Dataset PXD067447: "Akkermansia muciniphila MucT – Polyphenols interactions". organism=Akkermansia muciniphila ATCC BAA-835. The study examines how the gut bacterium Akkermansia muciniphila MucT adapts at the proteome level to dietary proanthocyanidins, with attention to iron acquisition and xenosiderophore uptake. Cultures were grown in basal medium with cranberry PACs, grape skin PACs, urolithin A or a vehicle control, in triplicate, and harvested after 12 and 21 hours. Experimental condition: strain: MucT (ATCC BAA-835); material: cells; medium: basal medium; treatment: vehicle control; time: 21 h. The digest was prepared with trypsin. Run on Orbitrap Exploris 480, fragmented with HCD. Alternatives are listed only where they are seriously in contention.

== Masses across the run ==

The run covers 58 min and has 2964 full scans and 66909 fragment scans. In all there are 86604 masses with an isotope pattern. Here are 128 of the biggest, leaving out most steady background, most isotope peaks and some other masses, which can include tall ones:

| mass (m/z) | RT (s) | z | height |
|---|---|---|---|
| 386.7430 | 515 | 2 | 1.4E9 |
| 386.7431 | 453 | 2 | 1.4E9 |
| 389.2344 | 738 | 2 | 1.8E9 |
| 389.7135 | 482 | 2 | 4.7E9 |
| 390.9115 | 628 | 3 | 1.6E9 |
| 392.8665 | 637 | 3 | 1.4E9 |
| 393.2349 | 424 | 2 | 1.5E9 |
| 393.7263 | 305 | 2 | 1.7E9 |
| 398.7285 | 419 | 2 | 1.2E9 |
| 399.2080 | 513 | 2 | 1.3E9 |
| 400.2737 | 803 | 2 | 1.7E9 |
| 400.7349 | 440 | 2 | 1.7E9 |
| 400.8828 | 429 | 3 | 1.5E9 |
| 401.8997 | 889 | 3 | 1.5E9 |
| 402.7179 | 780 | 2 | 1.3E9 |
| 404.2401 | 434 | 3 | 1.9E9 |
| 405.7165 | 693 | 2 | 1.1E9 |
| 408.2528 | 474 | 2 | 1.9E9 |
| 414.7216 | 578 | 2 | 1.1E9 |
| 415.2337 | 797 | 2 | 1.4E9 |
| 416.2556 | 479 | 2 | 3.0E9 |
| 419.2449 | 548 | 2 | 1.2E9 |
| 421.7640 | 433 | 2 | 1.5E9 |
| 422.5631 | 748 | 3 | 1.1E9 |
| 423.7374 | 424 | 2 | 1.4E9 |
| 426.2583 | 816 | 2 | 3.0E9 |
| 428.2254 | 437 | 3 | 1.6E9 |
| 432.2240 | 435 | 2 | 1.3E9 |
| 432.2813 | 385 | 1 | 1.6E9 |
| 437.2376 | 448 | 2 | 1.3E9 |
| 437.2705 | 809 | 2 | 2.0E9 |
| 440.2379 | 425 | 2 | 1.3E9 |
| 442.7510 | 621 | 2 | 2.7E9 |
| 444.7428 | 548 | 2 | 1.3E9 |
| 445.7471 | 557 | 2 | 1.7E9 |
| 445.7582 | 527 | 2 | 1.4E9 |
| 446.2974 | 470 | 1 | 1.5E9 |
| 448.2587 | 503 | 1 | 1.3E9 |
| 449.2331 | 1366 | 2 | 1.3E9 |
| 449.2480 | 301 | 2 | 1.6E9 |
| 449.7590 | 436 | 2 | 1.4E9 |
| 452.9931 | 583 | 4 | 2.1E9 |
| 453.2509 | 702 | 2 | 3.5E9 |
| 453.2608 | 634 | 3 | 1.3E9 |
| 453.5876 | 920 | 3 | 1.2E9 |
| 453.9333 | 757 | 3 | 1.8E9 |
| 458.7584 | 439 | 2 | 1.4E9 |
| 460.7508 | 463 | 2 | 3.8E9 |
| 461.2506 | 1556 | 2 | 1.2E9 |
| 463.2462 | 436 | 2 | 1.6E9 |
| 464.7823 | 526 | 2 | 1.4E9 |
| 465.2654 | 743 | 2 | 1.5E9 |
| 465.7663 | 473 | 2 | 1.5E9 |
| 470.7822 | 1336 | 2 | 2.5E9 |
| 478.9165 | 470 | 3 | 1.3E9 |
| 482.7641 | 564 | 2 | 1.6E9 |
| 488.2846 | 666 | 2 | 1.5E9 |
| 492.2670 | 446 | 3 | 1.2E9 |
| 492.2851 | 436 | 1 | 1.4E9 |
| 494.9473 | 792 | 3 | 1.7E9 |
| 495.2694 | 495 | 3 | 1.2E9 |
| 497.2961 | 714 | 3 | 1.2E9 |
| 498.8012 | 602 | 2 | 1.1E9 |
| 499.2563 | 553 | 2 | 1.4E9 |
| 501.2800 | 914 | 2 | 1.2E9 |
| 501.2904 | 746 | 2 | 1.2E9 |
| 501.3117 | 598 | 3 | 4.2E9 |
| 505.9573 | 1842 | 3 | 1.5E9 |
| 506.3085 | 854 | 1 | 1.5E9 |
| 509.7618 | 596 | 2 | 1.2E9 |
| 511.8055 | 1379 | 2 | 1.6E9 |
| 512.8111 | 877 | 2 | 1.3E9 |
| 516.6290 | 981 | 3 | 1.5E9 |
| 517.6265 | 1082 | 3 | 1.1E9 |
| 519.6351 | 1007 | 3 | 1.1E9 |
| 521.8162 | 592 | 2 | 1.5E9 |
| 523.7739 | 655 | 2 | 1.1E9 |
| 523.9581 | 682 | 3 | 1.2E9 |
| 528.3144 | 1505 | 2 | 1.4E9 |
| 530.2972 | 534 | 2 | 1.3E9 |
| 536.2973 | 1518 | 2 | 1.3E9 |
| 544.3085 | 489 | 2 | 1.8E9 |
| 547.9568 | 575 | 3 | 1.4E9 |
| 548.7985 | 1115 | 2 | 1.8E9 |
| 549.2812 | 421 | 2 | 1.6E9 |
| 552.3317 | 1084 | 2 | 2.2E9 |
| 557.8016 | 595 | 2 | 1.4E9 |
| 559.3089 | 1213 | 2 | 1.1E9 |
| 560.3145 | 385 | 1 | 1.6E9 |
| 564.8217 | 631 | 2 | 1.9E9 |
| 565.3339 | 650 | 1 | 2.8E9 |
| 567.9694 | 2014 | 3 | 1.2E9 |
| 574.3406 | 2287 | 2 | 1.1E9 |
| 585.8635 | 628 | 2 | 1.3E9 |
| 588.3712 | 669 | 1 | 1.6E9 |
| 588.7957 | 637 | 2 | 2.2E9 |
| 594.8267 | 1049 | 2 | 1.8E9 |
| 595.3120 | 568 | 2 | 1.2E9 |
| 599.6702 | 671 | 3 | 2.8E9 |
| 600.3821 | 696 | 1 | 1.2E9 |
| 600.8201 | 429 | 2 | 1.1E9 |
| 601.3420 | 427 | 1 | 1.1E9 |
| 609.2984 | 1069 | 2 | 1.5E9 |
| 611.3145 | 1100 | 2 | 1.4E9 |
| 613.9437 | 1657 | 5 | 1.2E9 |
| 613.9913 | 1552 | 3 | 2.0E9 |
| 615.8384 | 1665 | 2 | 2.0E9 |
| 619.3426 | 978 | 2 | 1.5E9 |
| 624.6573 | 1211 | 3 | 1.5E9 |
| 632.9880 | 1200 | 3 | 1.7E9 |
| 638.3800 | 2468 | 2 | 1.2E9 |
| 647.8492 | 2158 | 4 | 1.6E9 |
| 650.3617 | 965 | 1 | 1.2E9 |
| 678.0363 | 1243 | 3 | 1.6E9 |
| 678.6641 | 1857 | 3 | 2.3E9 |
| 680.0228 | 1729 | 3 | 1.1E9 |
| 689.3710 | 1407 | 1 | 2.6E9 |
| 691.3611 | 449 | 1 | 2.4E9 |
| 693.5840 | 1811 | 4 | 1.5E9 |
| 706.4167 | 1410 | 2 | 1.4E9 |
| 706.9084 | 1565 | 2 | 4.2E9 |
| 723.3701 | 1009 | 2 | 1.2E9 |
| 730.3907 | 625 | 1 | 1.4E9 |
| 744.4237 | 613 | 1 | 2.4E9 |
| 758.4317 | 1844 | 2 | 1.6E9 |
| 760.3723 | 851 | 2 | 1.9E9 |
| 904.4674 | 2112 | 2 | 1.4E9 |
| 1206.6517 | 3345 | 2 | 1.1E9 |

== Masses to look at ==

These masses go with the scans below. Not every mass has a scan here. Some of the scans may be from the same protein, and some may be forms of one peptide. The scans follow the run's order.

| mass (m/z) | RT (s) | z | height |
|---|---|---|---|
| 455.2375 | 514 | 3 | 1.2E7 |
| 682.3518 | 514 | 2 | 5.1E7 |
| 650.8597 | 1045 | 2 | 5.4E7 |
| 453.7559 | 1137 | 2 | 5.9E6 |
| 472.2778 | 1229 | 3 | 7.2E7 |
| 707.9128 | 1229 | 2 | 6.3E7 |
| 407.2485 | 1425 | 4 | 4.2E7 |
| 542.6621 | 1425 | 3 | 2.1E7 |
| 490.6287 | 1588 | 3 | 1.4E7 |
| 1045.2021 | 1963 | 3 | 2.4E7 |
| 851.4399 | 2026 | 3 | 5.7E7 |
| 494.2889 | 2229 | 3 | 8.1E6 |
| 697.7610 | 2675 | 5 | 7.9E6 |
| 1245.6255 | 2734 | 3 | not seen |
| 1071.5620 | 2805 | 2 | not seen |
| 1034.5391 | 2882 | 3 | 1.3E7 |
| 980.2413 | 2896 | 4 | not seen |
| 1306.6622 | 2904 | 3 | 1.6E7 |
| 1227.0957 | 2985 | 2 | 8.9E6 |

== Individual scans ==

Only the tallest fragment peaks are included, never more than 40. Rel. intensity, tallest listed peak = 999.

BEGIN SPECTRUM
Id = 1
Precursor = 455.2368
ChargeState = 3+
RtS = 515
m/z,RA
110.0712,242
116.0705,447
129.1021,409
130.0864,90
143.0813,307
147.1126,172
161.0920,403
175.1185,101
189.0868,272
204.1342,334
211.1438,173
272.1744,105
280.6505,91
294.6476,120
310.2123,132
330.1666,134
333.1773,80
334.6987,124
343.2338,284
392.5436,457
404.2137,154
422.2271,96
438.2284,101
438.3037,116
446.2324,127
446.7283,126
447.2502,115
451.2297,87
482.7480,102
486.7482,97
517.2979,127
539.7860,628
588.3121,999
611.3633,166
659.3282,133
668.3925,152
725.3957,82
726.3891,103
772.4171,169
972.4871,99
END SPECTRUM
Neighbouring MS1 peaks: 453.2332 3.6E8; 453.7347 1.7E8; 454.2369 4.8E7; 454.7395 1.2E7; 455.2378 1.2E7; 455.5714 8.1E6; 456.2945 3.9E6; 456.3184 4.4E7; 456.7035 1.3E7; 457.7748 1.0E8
Best candidate: STPPQQHALAEGK (high)
Source protein: Alpha-2-macroglobulin domain protein (Amuc_1565, B2ULJ9)
Annotated peaks:
110.0712 imm(H)
129.1021 y(1)-H2O
130.0864 y(1)-NH3
147.1126 y(1)
161.0920 a(2)
189.0868 b(2)
204.1342 y(2)
333.1773 y(3)
392.5436 y(11)+++
404.2137 y(4)
451.2297 int(PPQQ)
482.7480 y(9)-NH3++
517.2979 y(5)
539.7860 y(10)++
588.3121 y(11)++
659.3282 int(PPQQHA)
725.3957 y(7)

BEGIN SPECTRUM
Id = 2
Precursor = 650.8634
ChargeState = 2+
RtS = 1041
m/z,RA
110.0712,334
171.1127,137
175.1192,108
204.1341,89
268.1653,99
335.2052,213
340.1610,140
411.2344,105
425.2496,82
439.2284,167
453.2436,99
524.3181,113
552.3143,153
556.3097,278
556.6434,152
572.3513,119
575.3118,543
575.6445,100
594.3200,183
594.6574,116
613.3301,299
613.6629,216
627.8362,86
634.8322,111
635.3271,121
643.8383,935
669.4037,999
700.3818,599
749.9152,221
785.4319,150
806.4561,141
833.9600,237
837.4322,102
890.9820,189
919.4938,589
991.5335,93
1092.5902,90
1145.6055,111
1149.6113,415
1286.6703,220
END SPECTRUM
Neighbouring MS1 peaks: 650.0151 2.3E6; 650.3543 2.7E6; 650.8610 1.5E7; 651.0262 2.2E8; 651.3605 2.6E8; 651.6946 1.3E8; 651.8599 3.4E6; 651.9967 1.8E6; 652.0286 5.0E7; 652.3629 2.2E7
Best candidate: NQRPAAAQFLGK (low)
Source protein: Alpha-2-macroglobulin domain protein (Amuc_1565, B2ULJ9), if the peptide is right
Annotated peaks:
204.1341 y(2)
575.3118 y(5)-NH3
837.4322 b(8)
Likely also present: LGGGPAVIHGTANHPNLVAR (3+), giving b(2) 171.1127, y(1) 175.1192, b(6) 453.2436, b(7) 552.3143, y(5) 572.3513, y(6) 669.4037, y(10) 1092.5902, b(13) 1145.6055, y(11) 1149.6113, y(12) 1286.6703

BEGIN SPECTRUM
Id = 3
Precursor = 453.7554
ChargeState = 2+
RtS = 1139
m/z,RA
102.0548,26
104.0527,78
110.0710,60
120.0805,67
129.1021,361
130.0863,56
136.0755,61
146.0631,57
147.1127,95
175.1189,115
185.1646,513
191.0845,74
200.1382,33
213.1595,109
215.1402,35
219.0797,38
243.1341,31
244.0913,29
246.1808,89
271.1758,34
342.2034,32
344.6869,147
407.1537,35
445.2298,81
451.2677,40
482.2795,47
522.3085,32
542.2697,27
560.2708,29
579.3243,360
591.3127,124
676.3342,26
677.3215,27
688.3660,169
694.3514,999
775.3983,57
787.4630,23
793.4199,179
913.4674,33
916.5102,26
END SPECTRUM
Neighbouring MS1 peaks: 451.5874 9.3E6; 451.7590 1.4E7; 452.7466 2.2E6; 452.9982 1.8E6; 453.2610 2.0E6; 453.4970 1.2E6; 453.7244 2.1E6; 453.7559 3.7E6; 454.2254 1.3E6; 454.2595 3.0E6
Best candidate: LVDGAYIR (high)
Source protein: Alpha-2-macroglobulin domain protein (Amuc_1565, B2ULJ9)
Annotated peaks:
136.0755 imm(Y)
175.1189 y(1)
185.1646 a(2)
213.1595 b(2)
244.0913 int(DGA)
271.1758 y(2)-NH3
407.1537 int(DGAY)
451.2677 y(3)
522.3085 y(4)
579.3243 y(5)
676.3342 y(6)-H2O
677.3215 y(6)-NH3
694.3514 y(6)
793.4199 y(7)

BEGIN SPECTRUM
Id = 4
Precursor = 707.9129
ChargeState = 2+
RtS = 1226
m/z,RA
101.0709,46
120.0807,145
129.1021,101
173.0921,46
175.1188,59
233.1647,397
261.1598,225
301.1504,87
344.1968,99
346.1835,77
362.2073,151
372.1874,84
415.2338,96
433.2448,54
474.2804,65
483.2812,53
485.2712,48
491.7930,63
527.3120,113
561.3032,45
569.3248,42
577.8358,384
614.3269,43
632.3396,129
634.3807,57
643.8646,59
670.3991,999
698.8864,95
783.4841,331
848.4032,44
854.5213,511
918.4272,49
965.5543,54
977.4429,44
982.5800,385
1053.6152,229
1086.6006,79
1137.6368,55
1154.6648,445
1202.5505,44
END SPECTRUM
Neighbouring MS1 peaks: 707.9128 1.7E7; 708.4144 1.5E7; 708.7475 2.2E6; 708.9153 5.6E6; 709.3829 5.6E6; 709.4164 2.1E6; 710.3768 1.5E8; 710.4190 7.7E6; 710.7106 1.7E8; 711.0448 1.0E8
Best candidate: FITAQALPVKGNR (high)
Source protein: Alpha-2-macroglobulin domain protein (Amuc_1565, B2ULJ9)
Annotated peaks:
101.0709 imm(Q)
120.0807 imm(F)
173.0921 int(TA)
175.1188 y(1)
233.1647 a(2)
261.1598 b(2)
301.1504 int(TAQ)
344.1968 b(3)-H2O
346.1835 y(3)
362.2073 b(3)
372.1874 int(TAQA)
415.2338 b(4)-H2O
433.2448 b(4)
474.2804 y(4)
483.2812 y(9)-NH3++
491.7930 y(9)++
527.3120 y(10)++
561.3032 b(5)
569.3248 y(11)-NH3++
577.8358 y(11)++
614.3269 b(6)-H2O
632.3396 b(6)
634.3807 y(12)++
670.3991 y(6)
783.4841 y(7)
854.5213 y(8)
965.5543 y(9)-NH3
982.5800 y(9)
1053.6152 y(10)
1137.6368 y(11)-NH3
1154.6648 y(11)

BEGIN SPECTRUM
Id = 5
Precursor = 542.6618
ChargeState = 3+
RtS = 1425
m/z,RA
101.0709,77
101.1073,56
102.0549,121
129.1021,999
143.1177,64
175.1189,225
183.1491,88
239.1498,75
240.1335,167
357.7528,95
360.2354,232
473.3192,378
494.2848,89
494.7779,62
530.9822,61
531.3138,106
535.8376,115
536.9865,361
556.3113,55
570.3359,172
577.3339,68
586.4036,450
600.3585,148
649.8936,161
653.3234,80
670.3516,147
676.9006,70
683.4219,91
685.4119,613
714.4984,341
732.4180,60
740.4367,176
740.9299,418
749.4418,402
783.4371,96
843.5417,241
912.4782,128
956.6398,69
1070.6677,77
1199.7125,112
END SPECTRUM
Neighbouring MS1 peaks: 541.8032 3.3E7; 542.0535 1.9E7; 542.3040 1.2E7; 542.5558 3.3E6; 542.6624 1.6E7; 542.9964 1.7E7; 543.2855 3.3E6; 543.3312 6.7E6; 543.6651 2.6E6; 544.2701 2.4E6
Best candidate: KQAVENLEKLLGKR (high)
Source protein: Alpha-2-macroglobulin domain protein (Amuc_1565, B2ULJ9)
Annotated peaks:
101.0709 imm(Q)
101.1073 a(1)
102.0549 imm(E)
175.1189 y(1)
239.1498 b(2)-H2O
240.1335 b(2)-NH3
357.7528 y(6)++
360.2354 y(3)
473.3192 y(4)
535.8376 y(9)++
536.9865 p-NH3+++
556.3113 b(5)
577.3339 b(10)++
586.4036 y(5)
600.3585 y(10)++
649.8936 y(11)++
653.3234 b(6)-NH3
670.3516 b(6)
676.9006 y(12)-NH3++
685.4119 y(12)++
714.4984 y(6)
740.4367 y(13)-H2O++
740.9299 y(13)-NH3++
749.4418 y(13)++
783.4371 b(7)
843.5417 y(7)
912.4782 b(8)
1070.6677 y(9)
1199.7125 y(10)

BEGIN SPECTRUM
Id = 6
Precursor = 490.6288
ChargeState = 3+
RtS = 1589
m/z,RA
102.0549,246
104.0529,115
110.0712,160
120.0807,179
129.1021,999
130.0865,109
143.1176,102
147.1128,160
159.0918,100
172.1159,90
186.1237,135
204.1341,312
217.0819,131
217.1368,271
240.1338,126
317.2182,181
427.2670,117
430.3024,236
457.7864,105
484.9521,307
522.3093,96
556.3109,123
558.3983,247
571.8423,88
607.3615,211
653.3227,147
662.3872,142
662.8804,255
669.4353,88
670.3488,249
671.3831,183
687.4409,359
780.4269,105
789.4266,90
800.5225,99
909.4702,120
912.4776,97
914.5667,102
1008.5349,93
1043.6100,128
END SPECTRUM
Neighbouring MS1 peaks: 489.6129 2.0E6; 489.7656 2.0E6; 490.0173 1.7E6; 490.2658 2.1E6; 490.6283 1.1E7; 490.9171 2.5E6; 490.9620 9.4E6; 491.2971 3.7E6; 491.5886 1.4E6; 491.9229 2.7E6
Relative to scan 5, this peptide measures about 156.10 Da lighter. Shared peaks include that scan's b(5), b(6) and b(8). Moved by the same mass: scan 5's y(3) to 204.1341 (y(2) here), y(4) to 317.2182 (y(3) here), y(5) to 430.3024 (y(4) here), y(6) to 558.3983 (y(5) here), y(7) to 687.4409 (y(6) here).
Best candidate: KQAVENLEKLLGK (high)
Source protein: Alpha-2-macroglobulin domain protein (Amuc_1565, B2ULJ9)
Annotated peaks:
102.0549 imm(E)
120.0807 b(2)-H2O++
129.1021 y(1)-H2O
130.0865 y(1)-NH3
147.1128 y(1)
186.1237 y(2)-H2O
204.1341 y(2)
240.1338 b(2)-NH3
317.2182 y(3)
427.2670 b(4)
430.3024 y(4)
457.7864 y(8)++
484.9521 p-NH3+++
522.3093 y(9)++
556.3109 b(5)
558.3983 y(5)
571.8423 y(10)++
607.3615 y(11)++
653.3227 b(6)-NH3
662.3872 b(12)++
662.8804 y(12)-NH3++
669.4353 y(6)-H2O
670.3488 b(6)
687.4409 y(6)
800.5225 y(7)
912.4776 b(8)
914.5667 y(8)
1043.6100 y(9)

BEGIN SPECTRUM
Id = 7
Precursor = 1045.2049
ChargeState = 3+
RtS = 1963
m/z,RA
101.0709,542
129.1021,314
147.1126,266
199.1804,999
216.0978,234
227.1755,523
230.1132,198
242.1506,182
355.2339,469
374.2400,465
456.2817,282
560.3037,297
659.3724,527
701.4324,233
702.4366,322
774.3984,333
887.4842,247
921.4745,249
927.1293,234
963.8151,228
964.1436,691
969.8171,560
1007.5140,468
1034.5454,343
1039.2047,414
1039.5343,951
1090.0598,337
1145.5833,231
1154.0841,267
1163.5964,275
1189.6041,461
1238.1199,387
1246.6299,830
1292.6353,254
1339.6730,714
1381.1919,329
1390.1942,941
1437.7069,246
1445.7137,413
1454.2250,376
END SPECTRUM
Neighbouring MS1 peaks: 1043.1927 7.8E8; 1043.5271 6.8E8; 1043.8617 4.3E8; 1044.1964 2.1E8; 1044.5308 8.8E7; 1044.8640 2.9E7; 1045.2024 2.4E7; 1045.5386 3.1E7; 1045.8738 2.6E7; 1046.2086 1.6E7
Best candidate: ILQTWNAQSWNKKDKEEFLDVADNLK (high)
Source protein: Alpha-2-macroglobulin domain protein (Amuc_1565, B2ULJ9)
Annotated peaks:
101.0709 imm(Q)
129.1021 y(1)-H2O
147.1126 y(1)
199.1804 a(2)
216.0978 int(QS)
227.1755 b(2)
230.1132 int(QT)
242.1506 int(LQ)
355.2339 b(3)
374.2400 y(3)
456.2817 b(4)
560.3037 y(5)
659.3724 y(6)
774.3984 y(7)
887.4842 y(8)
927.1293 y(23)+++
969.8171 y(24)+++
1007.5140 y(25)+++
1034.5454 y(9)
1039.2047 p-H2O+++
1039.5343 p-NH3+++
1090.0598 y(18)++
1145.5833 y(10)-H2O
1154.0841 y(19)++
1163.5964 y(10)
1189.6041 y(20)++
1238.1199 b(20)++
1246.6299 y(21)++
1292.6353 y(11)
1339.6730 y(22)++
1381.1919 y(23)-H2O++
1390.1942 y(23)++
1437.7069 b(24)++
1445.7137 y(24)-NH3++
1454.2250 y(24)++

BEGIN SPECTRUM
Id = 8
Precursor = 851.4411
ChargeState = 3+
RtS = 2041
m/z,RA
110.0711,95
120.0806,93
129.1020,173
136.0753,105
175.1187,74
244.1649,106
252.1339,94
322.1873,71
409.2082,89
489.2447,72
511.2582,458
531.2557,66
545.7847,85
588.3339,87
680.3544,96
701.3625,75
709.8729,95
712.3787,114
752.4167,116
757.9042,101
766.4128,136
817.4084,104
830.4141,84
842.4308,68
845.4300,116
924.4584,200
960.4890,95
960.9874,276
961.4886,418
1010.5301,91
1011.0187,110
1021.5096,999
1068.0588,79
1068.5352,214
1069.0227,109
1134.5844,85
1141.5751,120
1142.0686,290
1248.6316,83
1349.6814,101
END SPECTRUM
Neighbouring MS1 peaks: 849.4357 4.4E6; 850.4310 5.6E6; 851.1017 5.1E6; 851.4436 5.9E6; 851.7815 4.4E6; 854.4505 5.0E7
Best candidate: TDRTGNGKFLLTNLPPDYNFIR (fairly high)
Source protein: Alpha-2-macroglobulin domain protein (Amuc_1565, B2ULJ9)
Annotated peaks:
120.0806 imm(F)
136.0753 imm(Y)
175.1187 y(1)
489.2447 b(9)++
511.2582 y(8)++
531.2557 b(5)
545.7847 b(10)++
701.3625 b(13)-NH3++
709.8729 b(13)++
712.3787 y(5)
757.9042 b(14)-NH3++
766.4128 b(14)++
830.4141 b(8)
924.4584 y(7)
1021.5096 y(8)
1134.5844 y(9)
1248.6316 y(10)
1349.6814 y(11)

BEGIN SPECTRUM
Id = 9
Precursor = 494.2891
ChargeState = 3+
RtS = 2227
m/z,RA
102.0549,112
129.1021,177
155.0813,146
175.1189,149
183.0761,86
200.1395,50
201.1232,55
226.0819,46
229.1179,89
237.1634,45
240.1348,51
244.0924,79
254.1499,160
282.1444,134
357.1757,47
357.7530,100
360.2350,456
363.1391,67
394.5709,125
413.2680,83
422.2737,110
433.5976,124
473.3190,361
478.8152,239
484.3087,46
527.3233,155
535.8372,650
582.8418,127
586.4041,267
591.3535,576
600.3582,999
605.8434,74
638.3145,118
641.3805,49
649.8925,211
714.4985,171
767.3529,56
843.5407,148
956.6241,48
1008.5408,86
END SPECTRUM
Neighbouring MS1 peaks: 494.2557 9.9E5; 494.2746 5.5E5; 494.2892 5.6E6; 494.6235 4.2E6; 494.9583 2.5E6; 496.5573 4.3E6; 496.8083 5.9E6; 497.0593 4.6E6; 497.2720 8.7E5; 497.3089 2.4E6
Against scan 5, the neutral mass is about 145.12 Da lighter. Shared peaks include scan 5's y(4), y(5), y(6), y(6)++, y(7), y(9)++, y(10)++ and y(11)++. Shifted by that mass: that scan's b(7) to 638.3145 (b(6) here), b(8) to 767.3529 (b(7) here).
Best candidate: [-17.0265]-QAVENLEKLLGKR (high)
Source protein: Alpha-2-macroglobulin domain protein (Amuc_1565, B2ULJ9)
Annotated peaks:
102.0549 imm(E)
155.0813 a(2)
175.1189 y(1)
183.0761 b(2)
201.1232 int(VE-CO)
226.0819 int(EN-H2O)
229.1179 int(VE)
237.1634 y(4)++
244.0924 int(EN)
254.1499 a(3)
282.1444 b(3)
357.1757 int(ENL)
357.7530 y(6)++
360.2350 y(3)
413.2680 y(7)-H2O++
422.2737 y(7)++
433.5976 y(11)+++
473.3190 y(4)
478.8152 y(8)++
484.3087 int(LEKL)
527.3233 y(9)-NH3++
535.8372 y(9)++
586.4041 y(5)
591.3535 y(10)-H2O++
600.3582 y(10)++
638.3145 b(6)
641.3805 y(11)-NH3++
649.8925 y(11)++
714.4985 y(6)
767.3529 b(7)
843.5407 y(7)
956.6241 y(8)
1008.5408 b(9)

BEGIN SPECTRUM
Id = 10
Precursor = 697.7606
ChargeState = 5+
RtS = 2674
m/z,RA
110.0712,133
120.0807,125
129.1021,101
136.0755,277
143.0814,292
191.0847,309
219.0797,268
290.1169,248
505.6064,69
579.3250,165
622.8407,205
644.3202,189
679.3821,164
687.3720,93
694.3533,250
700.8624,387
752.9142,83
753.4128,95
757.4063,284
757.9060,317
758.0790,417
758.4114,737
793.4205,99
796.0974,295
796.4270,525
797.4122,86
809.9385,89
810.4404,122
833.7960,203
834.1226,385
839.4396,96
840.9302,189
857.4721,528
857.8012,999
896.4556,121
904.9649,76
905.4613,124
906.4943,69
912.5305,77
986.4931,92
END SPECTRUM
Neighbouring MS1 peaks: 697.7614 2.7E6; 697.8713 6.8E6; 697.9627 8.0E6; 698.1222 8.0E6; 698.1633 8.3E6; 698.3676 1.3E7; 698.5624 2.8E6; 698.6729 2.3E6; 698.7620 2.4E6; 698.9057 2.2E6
Against scan 3, this peptide measures about 2578.27 Da heavier. The peaks in common include that scan's y(5), y(6) and y(7).
Best candidate: HGANPHFLRDAALLYQSACHTFKLVDGAYIR (fairly high)
Source protein: Alpha-2-macroglobulin domain protein (Amuc_1565, B2ULJ9)
Annotated peaks:
110.0712 imm(H)
120.0807 imm(F)
136.0755 imm(Y)
579.3250 y(5)
644.3202 b(12)++
694.3533 y(6)
700.8624 b(13)++
757.4063 b(14)++
757.9060 b(14)++ 13C
793.4205 y(7)
797.4122 y(14)++
840.9302 y(15)++
896.4556 y(16)-NH3++
904.9649 y(16)++
905.4613 y(16)++ 13C
906.4943 y(8)
986.4931 y(17)++

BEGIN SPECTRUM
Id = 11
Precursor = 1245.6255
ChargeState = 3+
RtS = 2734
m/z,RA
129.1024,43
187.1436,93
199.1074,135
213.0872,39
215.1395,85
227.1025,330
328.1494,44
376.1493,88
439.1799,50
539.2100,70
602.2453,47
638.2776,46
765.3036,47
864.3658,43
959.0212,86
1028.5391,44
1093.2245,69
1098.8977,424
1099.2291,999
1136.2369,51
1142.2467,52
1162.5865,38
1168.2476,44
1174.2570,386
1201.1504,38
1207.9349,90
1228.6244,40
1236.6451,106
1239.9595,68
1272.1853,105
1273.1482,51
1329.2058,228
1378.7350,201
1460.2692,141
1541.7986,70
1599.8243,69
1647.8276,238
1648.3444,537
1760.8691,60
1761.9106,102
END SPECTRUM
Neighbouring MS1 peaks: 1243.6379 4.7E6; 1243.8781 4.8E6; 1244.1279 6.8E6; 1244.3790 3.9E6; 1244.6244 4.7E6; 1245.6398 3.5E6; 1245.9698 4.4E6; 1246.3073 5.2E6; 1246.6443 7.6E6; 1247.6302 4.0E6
Best candidate: ITPEPDYYVNAANLAADEFLARNQRPAAAQFLGK (fairly high)
Source protein: Alpha-2-macroglobulin domain protein (Amuc_1565, B2ULJ9)
Annotated peaks:
129.1024 y(1)-H2O
187.1436 a(2)
215.1395 b(2)
328.1494 int(TPE)
376.1493 int(PDY)
439.1799 int(PEPD)
602.2453 int(PEPDY)
959.0212 y(17)++
1174.2570 y(32)+++
1201.1504 y(22)++
1207.9349 y(33)+++
1236.6451 y(23)++
1239.9595 p-NH3+++
1272.1853 y(24)++
1329.2058 y(25)++
1378.7350 y(26)++
1460.2692 y(27)++
1541.7986 y(28)++
1647.8276 y(30)++
1760.8691 y(32)++

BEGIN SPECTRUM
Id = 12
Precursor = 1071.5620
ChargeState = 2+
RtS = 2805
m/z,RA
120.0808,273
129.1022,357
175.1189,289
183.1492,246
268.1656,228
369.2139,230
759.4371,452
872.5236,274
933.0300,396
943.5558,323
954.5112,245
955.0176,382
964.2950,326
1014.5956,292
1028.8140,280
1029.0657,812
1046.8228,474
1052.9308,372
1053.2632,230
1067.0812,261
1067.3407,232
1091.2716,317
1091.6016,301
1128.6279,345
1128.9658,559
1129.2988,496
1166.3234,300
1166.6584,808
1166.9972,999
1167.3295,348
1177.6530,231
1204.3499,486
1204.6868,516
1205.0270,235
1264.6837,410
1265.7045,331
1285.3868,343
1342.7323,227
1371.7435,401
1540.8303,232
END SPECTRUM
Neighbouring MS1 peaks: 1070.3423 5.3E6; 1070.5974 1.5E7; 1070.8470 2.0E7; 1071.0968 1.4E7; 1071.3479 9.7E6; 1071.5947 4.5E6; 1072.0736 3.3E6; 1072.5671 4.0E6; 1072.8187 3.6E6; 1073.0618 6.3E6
Best candidate: YAPLSAFQSYAALGNLTNLK (fairly high)
Source protein: Alpha-2-macroglobulin domain protein (Amuc_1565, B2ULJ9)
Annotated peaks:
120.0808 imm(F)
129.1022 y(1)-H2O
759.4371 y(7)
872.5236 y(8)
943.5558 y(9)
954.5112 y(18)++
955.0176 y(18)++ 13C
1014.5956 y(10)
1177.6530 y(11)
1264.6837 y(12)

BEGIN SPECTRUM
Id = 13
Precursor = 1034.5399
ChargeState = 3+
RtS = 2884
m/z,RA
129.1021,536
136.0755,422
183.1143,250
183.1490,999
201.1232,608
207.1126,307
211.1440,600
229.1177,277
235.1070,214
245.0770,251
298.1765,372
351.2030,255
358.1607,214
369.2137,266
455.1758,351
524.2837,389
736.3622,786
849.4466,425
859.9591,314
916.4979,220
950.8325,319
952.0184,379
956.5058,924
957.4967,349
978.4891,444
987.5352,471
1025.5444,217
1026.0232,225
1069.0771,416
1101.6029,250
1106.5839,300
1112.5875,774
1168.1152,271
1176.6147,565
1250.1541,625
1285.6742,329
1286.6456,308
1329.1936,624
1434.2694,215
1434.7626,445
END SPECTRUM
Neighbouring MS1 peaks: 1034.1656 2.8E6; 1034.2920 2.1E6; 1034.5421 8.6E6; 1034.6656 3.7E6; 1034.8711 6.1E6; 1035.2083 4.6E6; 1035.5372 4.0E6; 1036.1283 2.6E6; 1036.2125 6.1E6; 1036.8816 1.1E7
Best candidate: YAPLSAFQSYAALGNLTNLKELPDYVSR (high)
Source protein: Alpha-2-macroglobulin domain protein (Amuc_1565, B2ULJ9)
Annotated peaks:
136.0755 imm(Y)
183.1143 int(LS-H2O)
183.1490 int(PL-CO)
201.1232 int(LS)
207.1126 a(2)
211.1440 int(PL)
235.1070 b(2)
298.1765 int(PLS)
369.2137 int(APLS)
524.2837 y(4)
736.3622 y(6)
849.4466 y(7)
859.9591 y(15)++
916.4979 y(16)++
952.0184 y(17)++
956.5058 y(26)+++
978.4891 y(8)
987.5352 y(18)++
1069.0771 y(19)++
1106.5839 y(9)
1112.5875 y(20)++
1168.1152 y(21)-NH3++
1176.6147 y(21)++
1250.1541 y(22)++
1285.6742 y(23)++
1329.1936 y(24)++
1434.2694 y(26)++
1434.7626 y(12)

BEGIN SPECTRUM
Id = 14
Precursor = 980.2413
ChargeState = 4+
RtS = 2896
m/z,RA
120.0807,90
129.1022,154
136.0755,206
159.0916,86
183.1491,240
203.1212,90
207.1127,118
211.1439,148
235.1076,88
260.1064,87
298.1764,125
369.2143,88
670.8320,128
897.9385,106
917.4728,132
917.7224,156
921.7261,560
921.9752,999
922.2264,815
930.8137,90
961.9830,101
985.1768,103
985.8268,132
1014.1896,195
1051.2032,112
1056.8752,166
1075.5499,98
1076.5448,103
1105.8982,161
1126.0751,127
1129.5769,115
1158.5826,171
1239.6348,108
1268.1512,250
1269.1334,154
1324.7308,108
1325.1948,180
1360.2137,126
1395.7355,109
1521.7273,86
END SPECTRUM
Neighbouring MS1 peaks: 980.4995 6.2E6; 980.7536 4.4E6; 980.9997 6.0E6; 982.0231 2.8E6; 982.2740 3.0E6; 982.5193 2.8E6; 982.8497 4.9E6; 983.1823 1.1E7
Relative to scan 13, the neutral mass is about 816.34 Da heavier. The peaks in common include scan 13's b(2). Shifted by that mass, divided by the ion's charge: that scan's y(15)++ to 1268.1512 (y(22)++ here), y(17)++ to 1360.2137 (y(24)++ here).
Best candidate: YAPLSAFQSYAALGNLTNLKELPDYVSREEASPFR (fairly high)
Source protein: Alpha-2-macroglobulin domain protein (Amuc_1565, B2ULJ9)
Annotated peaks:
120.0807 imm(F)
136.0755 imm(Y)
207.1127 a(2)
235.1076 b(2)
298.1764 int(PLS)
369.2143 int(APLS)
670.8320 y(11)++
897.9385 y(15)++
921.7261 y(33)++++
921.9752 y(33)++++ 13C
922.2264 y(33)++++ 13C2
930.8137 y(25)+++
961.9830 y(16)++
985.1768 y(26)+++
1014.1896 y(27)+++
1056.8752 y(28)+++
1075.5499 y(18)++
1105.8982 y(29)+++
1126.0751 y(19)++
1129.5769 y(30)+++
1158.5826 y(31)+++
1239.6348 y(21)++
1268.1512 y(22)++
1360.2137 y(24)++
1395.7355 y(25)++

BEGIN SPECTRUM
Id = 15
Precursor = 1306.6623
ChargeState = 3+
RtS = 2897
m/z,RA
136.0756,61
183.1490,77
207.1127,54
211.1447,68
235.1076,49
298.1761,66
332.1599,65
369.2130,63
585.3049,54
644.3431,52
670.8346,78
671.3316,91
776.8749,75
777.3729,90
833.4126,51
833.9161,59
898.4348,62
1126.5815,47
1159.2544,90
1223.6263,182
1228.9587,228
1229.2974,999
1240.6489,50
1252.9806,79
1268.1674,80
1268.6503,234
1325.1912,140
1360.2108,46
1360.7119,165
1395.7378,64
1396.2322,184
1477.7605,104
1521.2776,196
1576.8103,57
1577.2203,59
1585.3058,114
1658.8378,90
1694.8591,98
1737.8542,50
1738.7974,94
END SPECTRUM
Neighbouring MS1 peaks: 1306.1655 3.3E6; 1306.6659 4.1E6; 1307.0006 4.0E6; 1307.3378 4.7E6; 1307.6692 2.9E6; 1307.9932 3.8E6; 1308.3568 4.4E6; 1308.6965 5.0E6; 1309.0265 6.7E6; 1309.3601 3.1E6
The same neutral mass as scan 14, at another charge and at about the same time. The peaks in common include that scan's b(2), y(11)++, y(22)++, y(24)++ and y(25)++.
Best candidate: YAPLSAFQSYAALGNLTNLKELPDYVSREEASPFR (low)
Source protein: Alpha-2-macroglobulin domain protein (Amuc_1565, B2ULJ9), if the peptide is right
Annotated peaks:
136.0756 imm(Y)
207.1127 a(2)
235.1076 b(2)
332.1599 b(3)
585.3049 b(6)-H2O
670.8346 y(11)++
671.3316 y(11)++ 13C
776.8749 y(13)++
777.3729 y(13)++ 13C
833.4126 y(14)++
833.9161 y(14)++ 13C
1223.6263 b(23)-NH3++
1268.1674 y(22)++
1360.2108 y(24)++
1395.7378 y(25)++
1396.2322 y(25)++ 13C

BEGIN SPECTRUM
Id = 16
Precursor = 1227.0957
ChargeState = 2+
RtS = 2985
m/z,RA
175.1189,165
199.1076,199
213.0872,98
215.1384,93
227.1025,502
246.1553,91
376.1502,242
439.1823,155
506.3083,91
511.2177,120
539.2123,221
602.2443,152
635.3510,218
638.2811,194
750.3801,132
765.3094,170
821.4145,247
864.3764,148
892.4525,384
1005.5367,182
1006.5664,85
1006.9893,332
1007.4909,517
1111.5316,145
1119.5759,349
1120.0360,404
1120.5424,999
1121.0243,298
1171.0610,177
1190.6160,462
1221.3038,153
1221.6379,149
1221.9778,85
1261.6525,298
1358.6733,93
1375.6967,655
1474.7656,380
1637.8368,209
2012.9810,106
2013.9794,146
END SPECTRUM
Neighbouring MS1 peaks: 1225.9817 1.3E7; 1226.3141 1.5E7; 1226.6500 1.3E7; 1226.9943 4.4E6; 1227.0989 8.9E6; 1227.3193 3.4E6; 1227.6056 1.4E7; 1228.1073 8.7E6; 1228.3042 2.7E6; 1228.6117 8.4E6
Compared with scan 11, this peptide measures about 1281.68 Da lighter. Shared peaks include scan 11's b(2). Moved by the same mass, divided by the ion's charge: scan 11's y(30)++ to 1006.9893 (y(18)++ here), y(32)++ to 1120.0360 (y(20)++ here).
Best candidate: ITPEPDYYVNAANLAADEFLAR (fairly high)
Source protein: Alpha-2-macroglobulin domain protein (Amuc_1565, B2ULJ9)
Annotated peaks:
175.1189 y(1)
199.1076 int(TP)
213.0872 int(PD)
215.1384 b(2)
227.1025 int(PE)
246.1553 y(2)
376.1502 int(PDY)
439.1823 int(PEPD)
506.3083 y(4)
539.2123 int(PDYY)
602.2443 int(PEPDY)
635.3510 y(5)
638.2811 int(PDYYV)
750.3801 y(6)
765.3094 int(PEPDYY)
821.4145 y(7)
892.4525 y(8)
1005.5367 y(9)
1006.9893 y(18)++
1007.4909 y(18)++ 13C
1111.5316 y(20)-NH3++
1119.5759 y(10)
1120.0360 y(20)++
1120.5424 y(20)++ 13C
1190.6160 y(11)
1261.6525 y(12)
1358.6733 y(13)-NH3
1375.6967 y(13)
1474.7656 y(14)
1637.8368 y(15)
2012.9810 y(18)
2013.9794 y(18) 13C

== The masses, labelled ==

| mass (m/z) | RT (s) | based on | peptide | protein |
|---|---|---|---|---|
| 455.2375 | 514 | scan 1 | STPPQQHALAEGK | Alpha-2-macroglobulin domain protein (B2ULJ9) |
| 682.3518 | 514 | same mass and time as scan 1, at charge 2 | STPPQQHALAEGK | Alpha-2-macroglobulin domain protein (B2ULJ9) |
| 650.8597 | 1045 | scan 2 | NQRPAAAQFLGK (uncertain) | Alpha-2-macroglobulin domain protein (B2ULJ9), if the peptide is right |
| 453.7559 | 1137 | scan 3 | LVDGAYIR | Alpha-2-macroglobulin domain protein (B2ULJ9) |
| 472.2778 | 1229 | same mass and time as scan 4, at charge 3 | FITAQALPVKGNR | Alpha-2-macroglobulin domain protein (B2ULJ9) |
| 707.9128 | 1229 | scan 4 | FITAQALPVKGNR | Alpha-2-macroglobulin domain protein (B2ULJ9) |
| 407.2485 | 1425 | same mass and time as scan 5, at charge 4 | KQAVENLEKLLGKR | Alpha-2-macroglobulin domain protein (B2ULJ9) |
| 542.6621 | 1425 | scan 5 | KQAVENLEKLLGKR | Alpha-2-macroglobulin domain protein (B2ULJ9) |
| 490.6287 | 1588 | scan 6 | KQAVENLEKLLGK | Alpha-2-macroglobulin domain protein (B2ULJ9) |
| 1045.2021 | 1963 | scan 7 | ILQTWNAQSWNKKDKEEFLDVADNLK | Alpha-2-macroglobulin domain protein (B2ULJ9) |
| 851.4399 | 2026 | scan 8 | TDRTGNGKFLLTNLPPDYNFIR | Alpha-2-macroglobulin domain protein (B2ULJ9) |
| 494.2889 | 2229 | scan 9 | [-17.0265]-QAVENLEKLLGKR | Alpha-2-macroglobulin domain protein (B2ULJ9) |
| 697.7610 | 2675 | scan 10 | HGANPHFLRDAALLYQSACHTFKLVDGAYIR | Alpha-2-macroglobulin domain protein (B2ULJ9) |
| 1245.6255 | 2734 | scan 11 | ITPEPDYYVNAANLAADEFLARNQRPAAAQFLGK | Alpha-2-macroglobulin domain protein (B2ULJ9) |
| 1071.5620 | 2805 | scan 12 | YAPLSAFQSYAALGNLTNLK | Alpha-2-macroglobulin domain protein (B2ULJ9) |
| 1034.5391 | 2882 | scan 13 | YAPLSAFQSYAALGNLTNLKELPDYVSR | Alpha-2-macroglobulin domain protein (B2ULJ9) |
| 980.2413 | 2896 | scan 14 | YAPLSAFQSYAALGNLTNLKELPDYVSREEASPFR | Alpha-2-macroglobulin domain protein (B2ULJ9) |
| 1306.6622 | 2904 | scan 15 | YAPLSAFQSYAALGNLTNLKELPDYVSREEASPFR (uncertain) | Alpha-2-macroglobulin domain protein (B2ULJ9), if the peptide is right |
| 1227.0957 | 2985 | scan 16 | ITPEPDYYVNAANLAADEFLAR | Alpha-2-macroglobulin domain protein (B2ULJ9) |

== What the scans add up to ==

- Scans 1, 3, 4, 5, 6, 7, 8, 9, 10, 11, 12, 13, 14 and 16: 14 peptides of Alpha-2-macroglobulin domain protein (Amuc_1565, B2ULJ9). These scans cover residues 26-38, 48-61, 116-146, 190-237, 342-363 and 370-429 of its 2125 residues. Scans 2 and 15 may belong here too.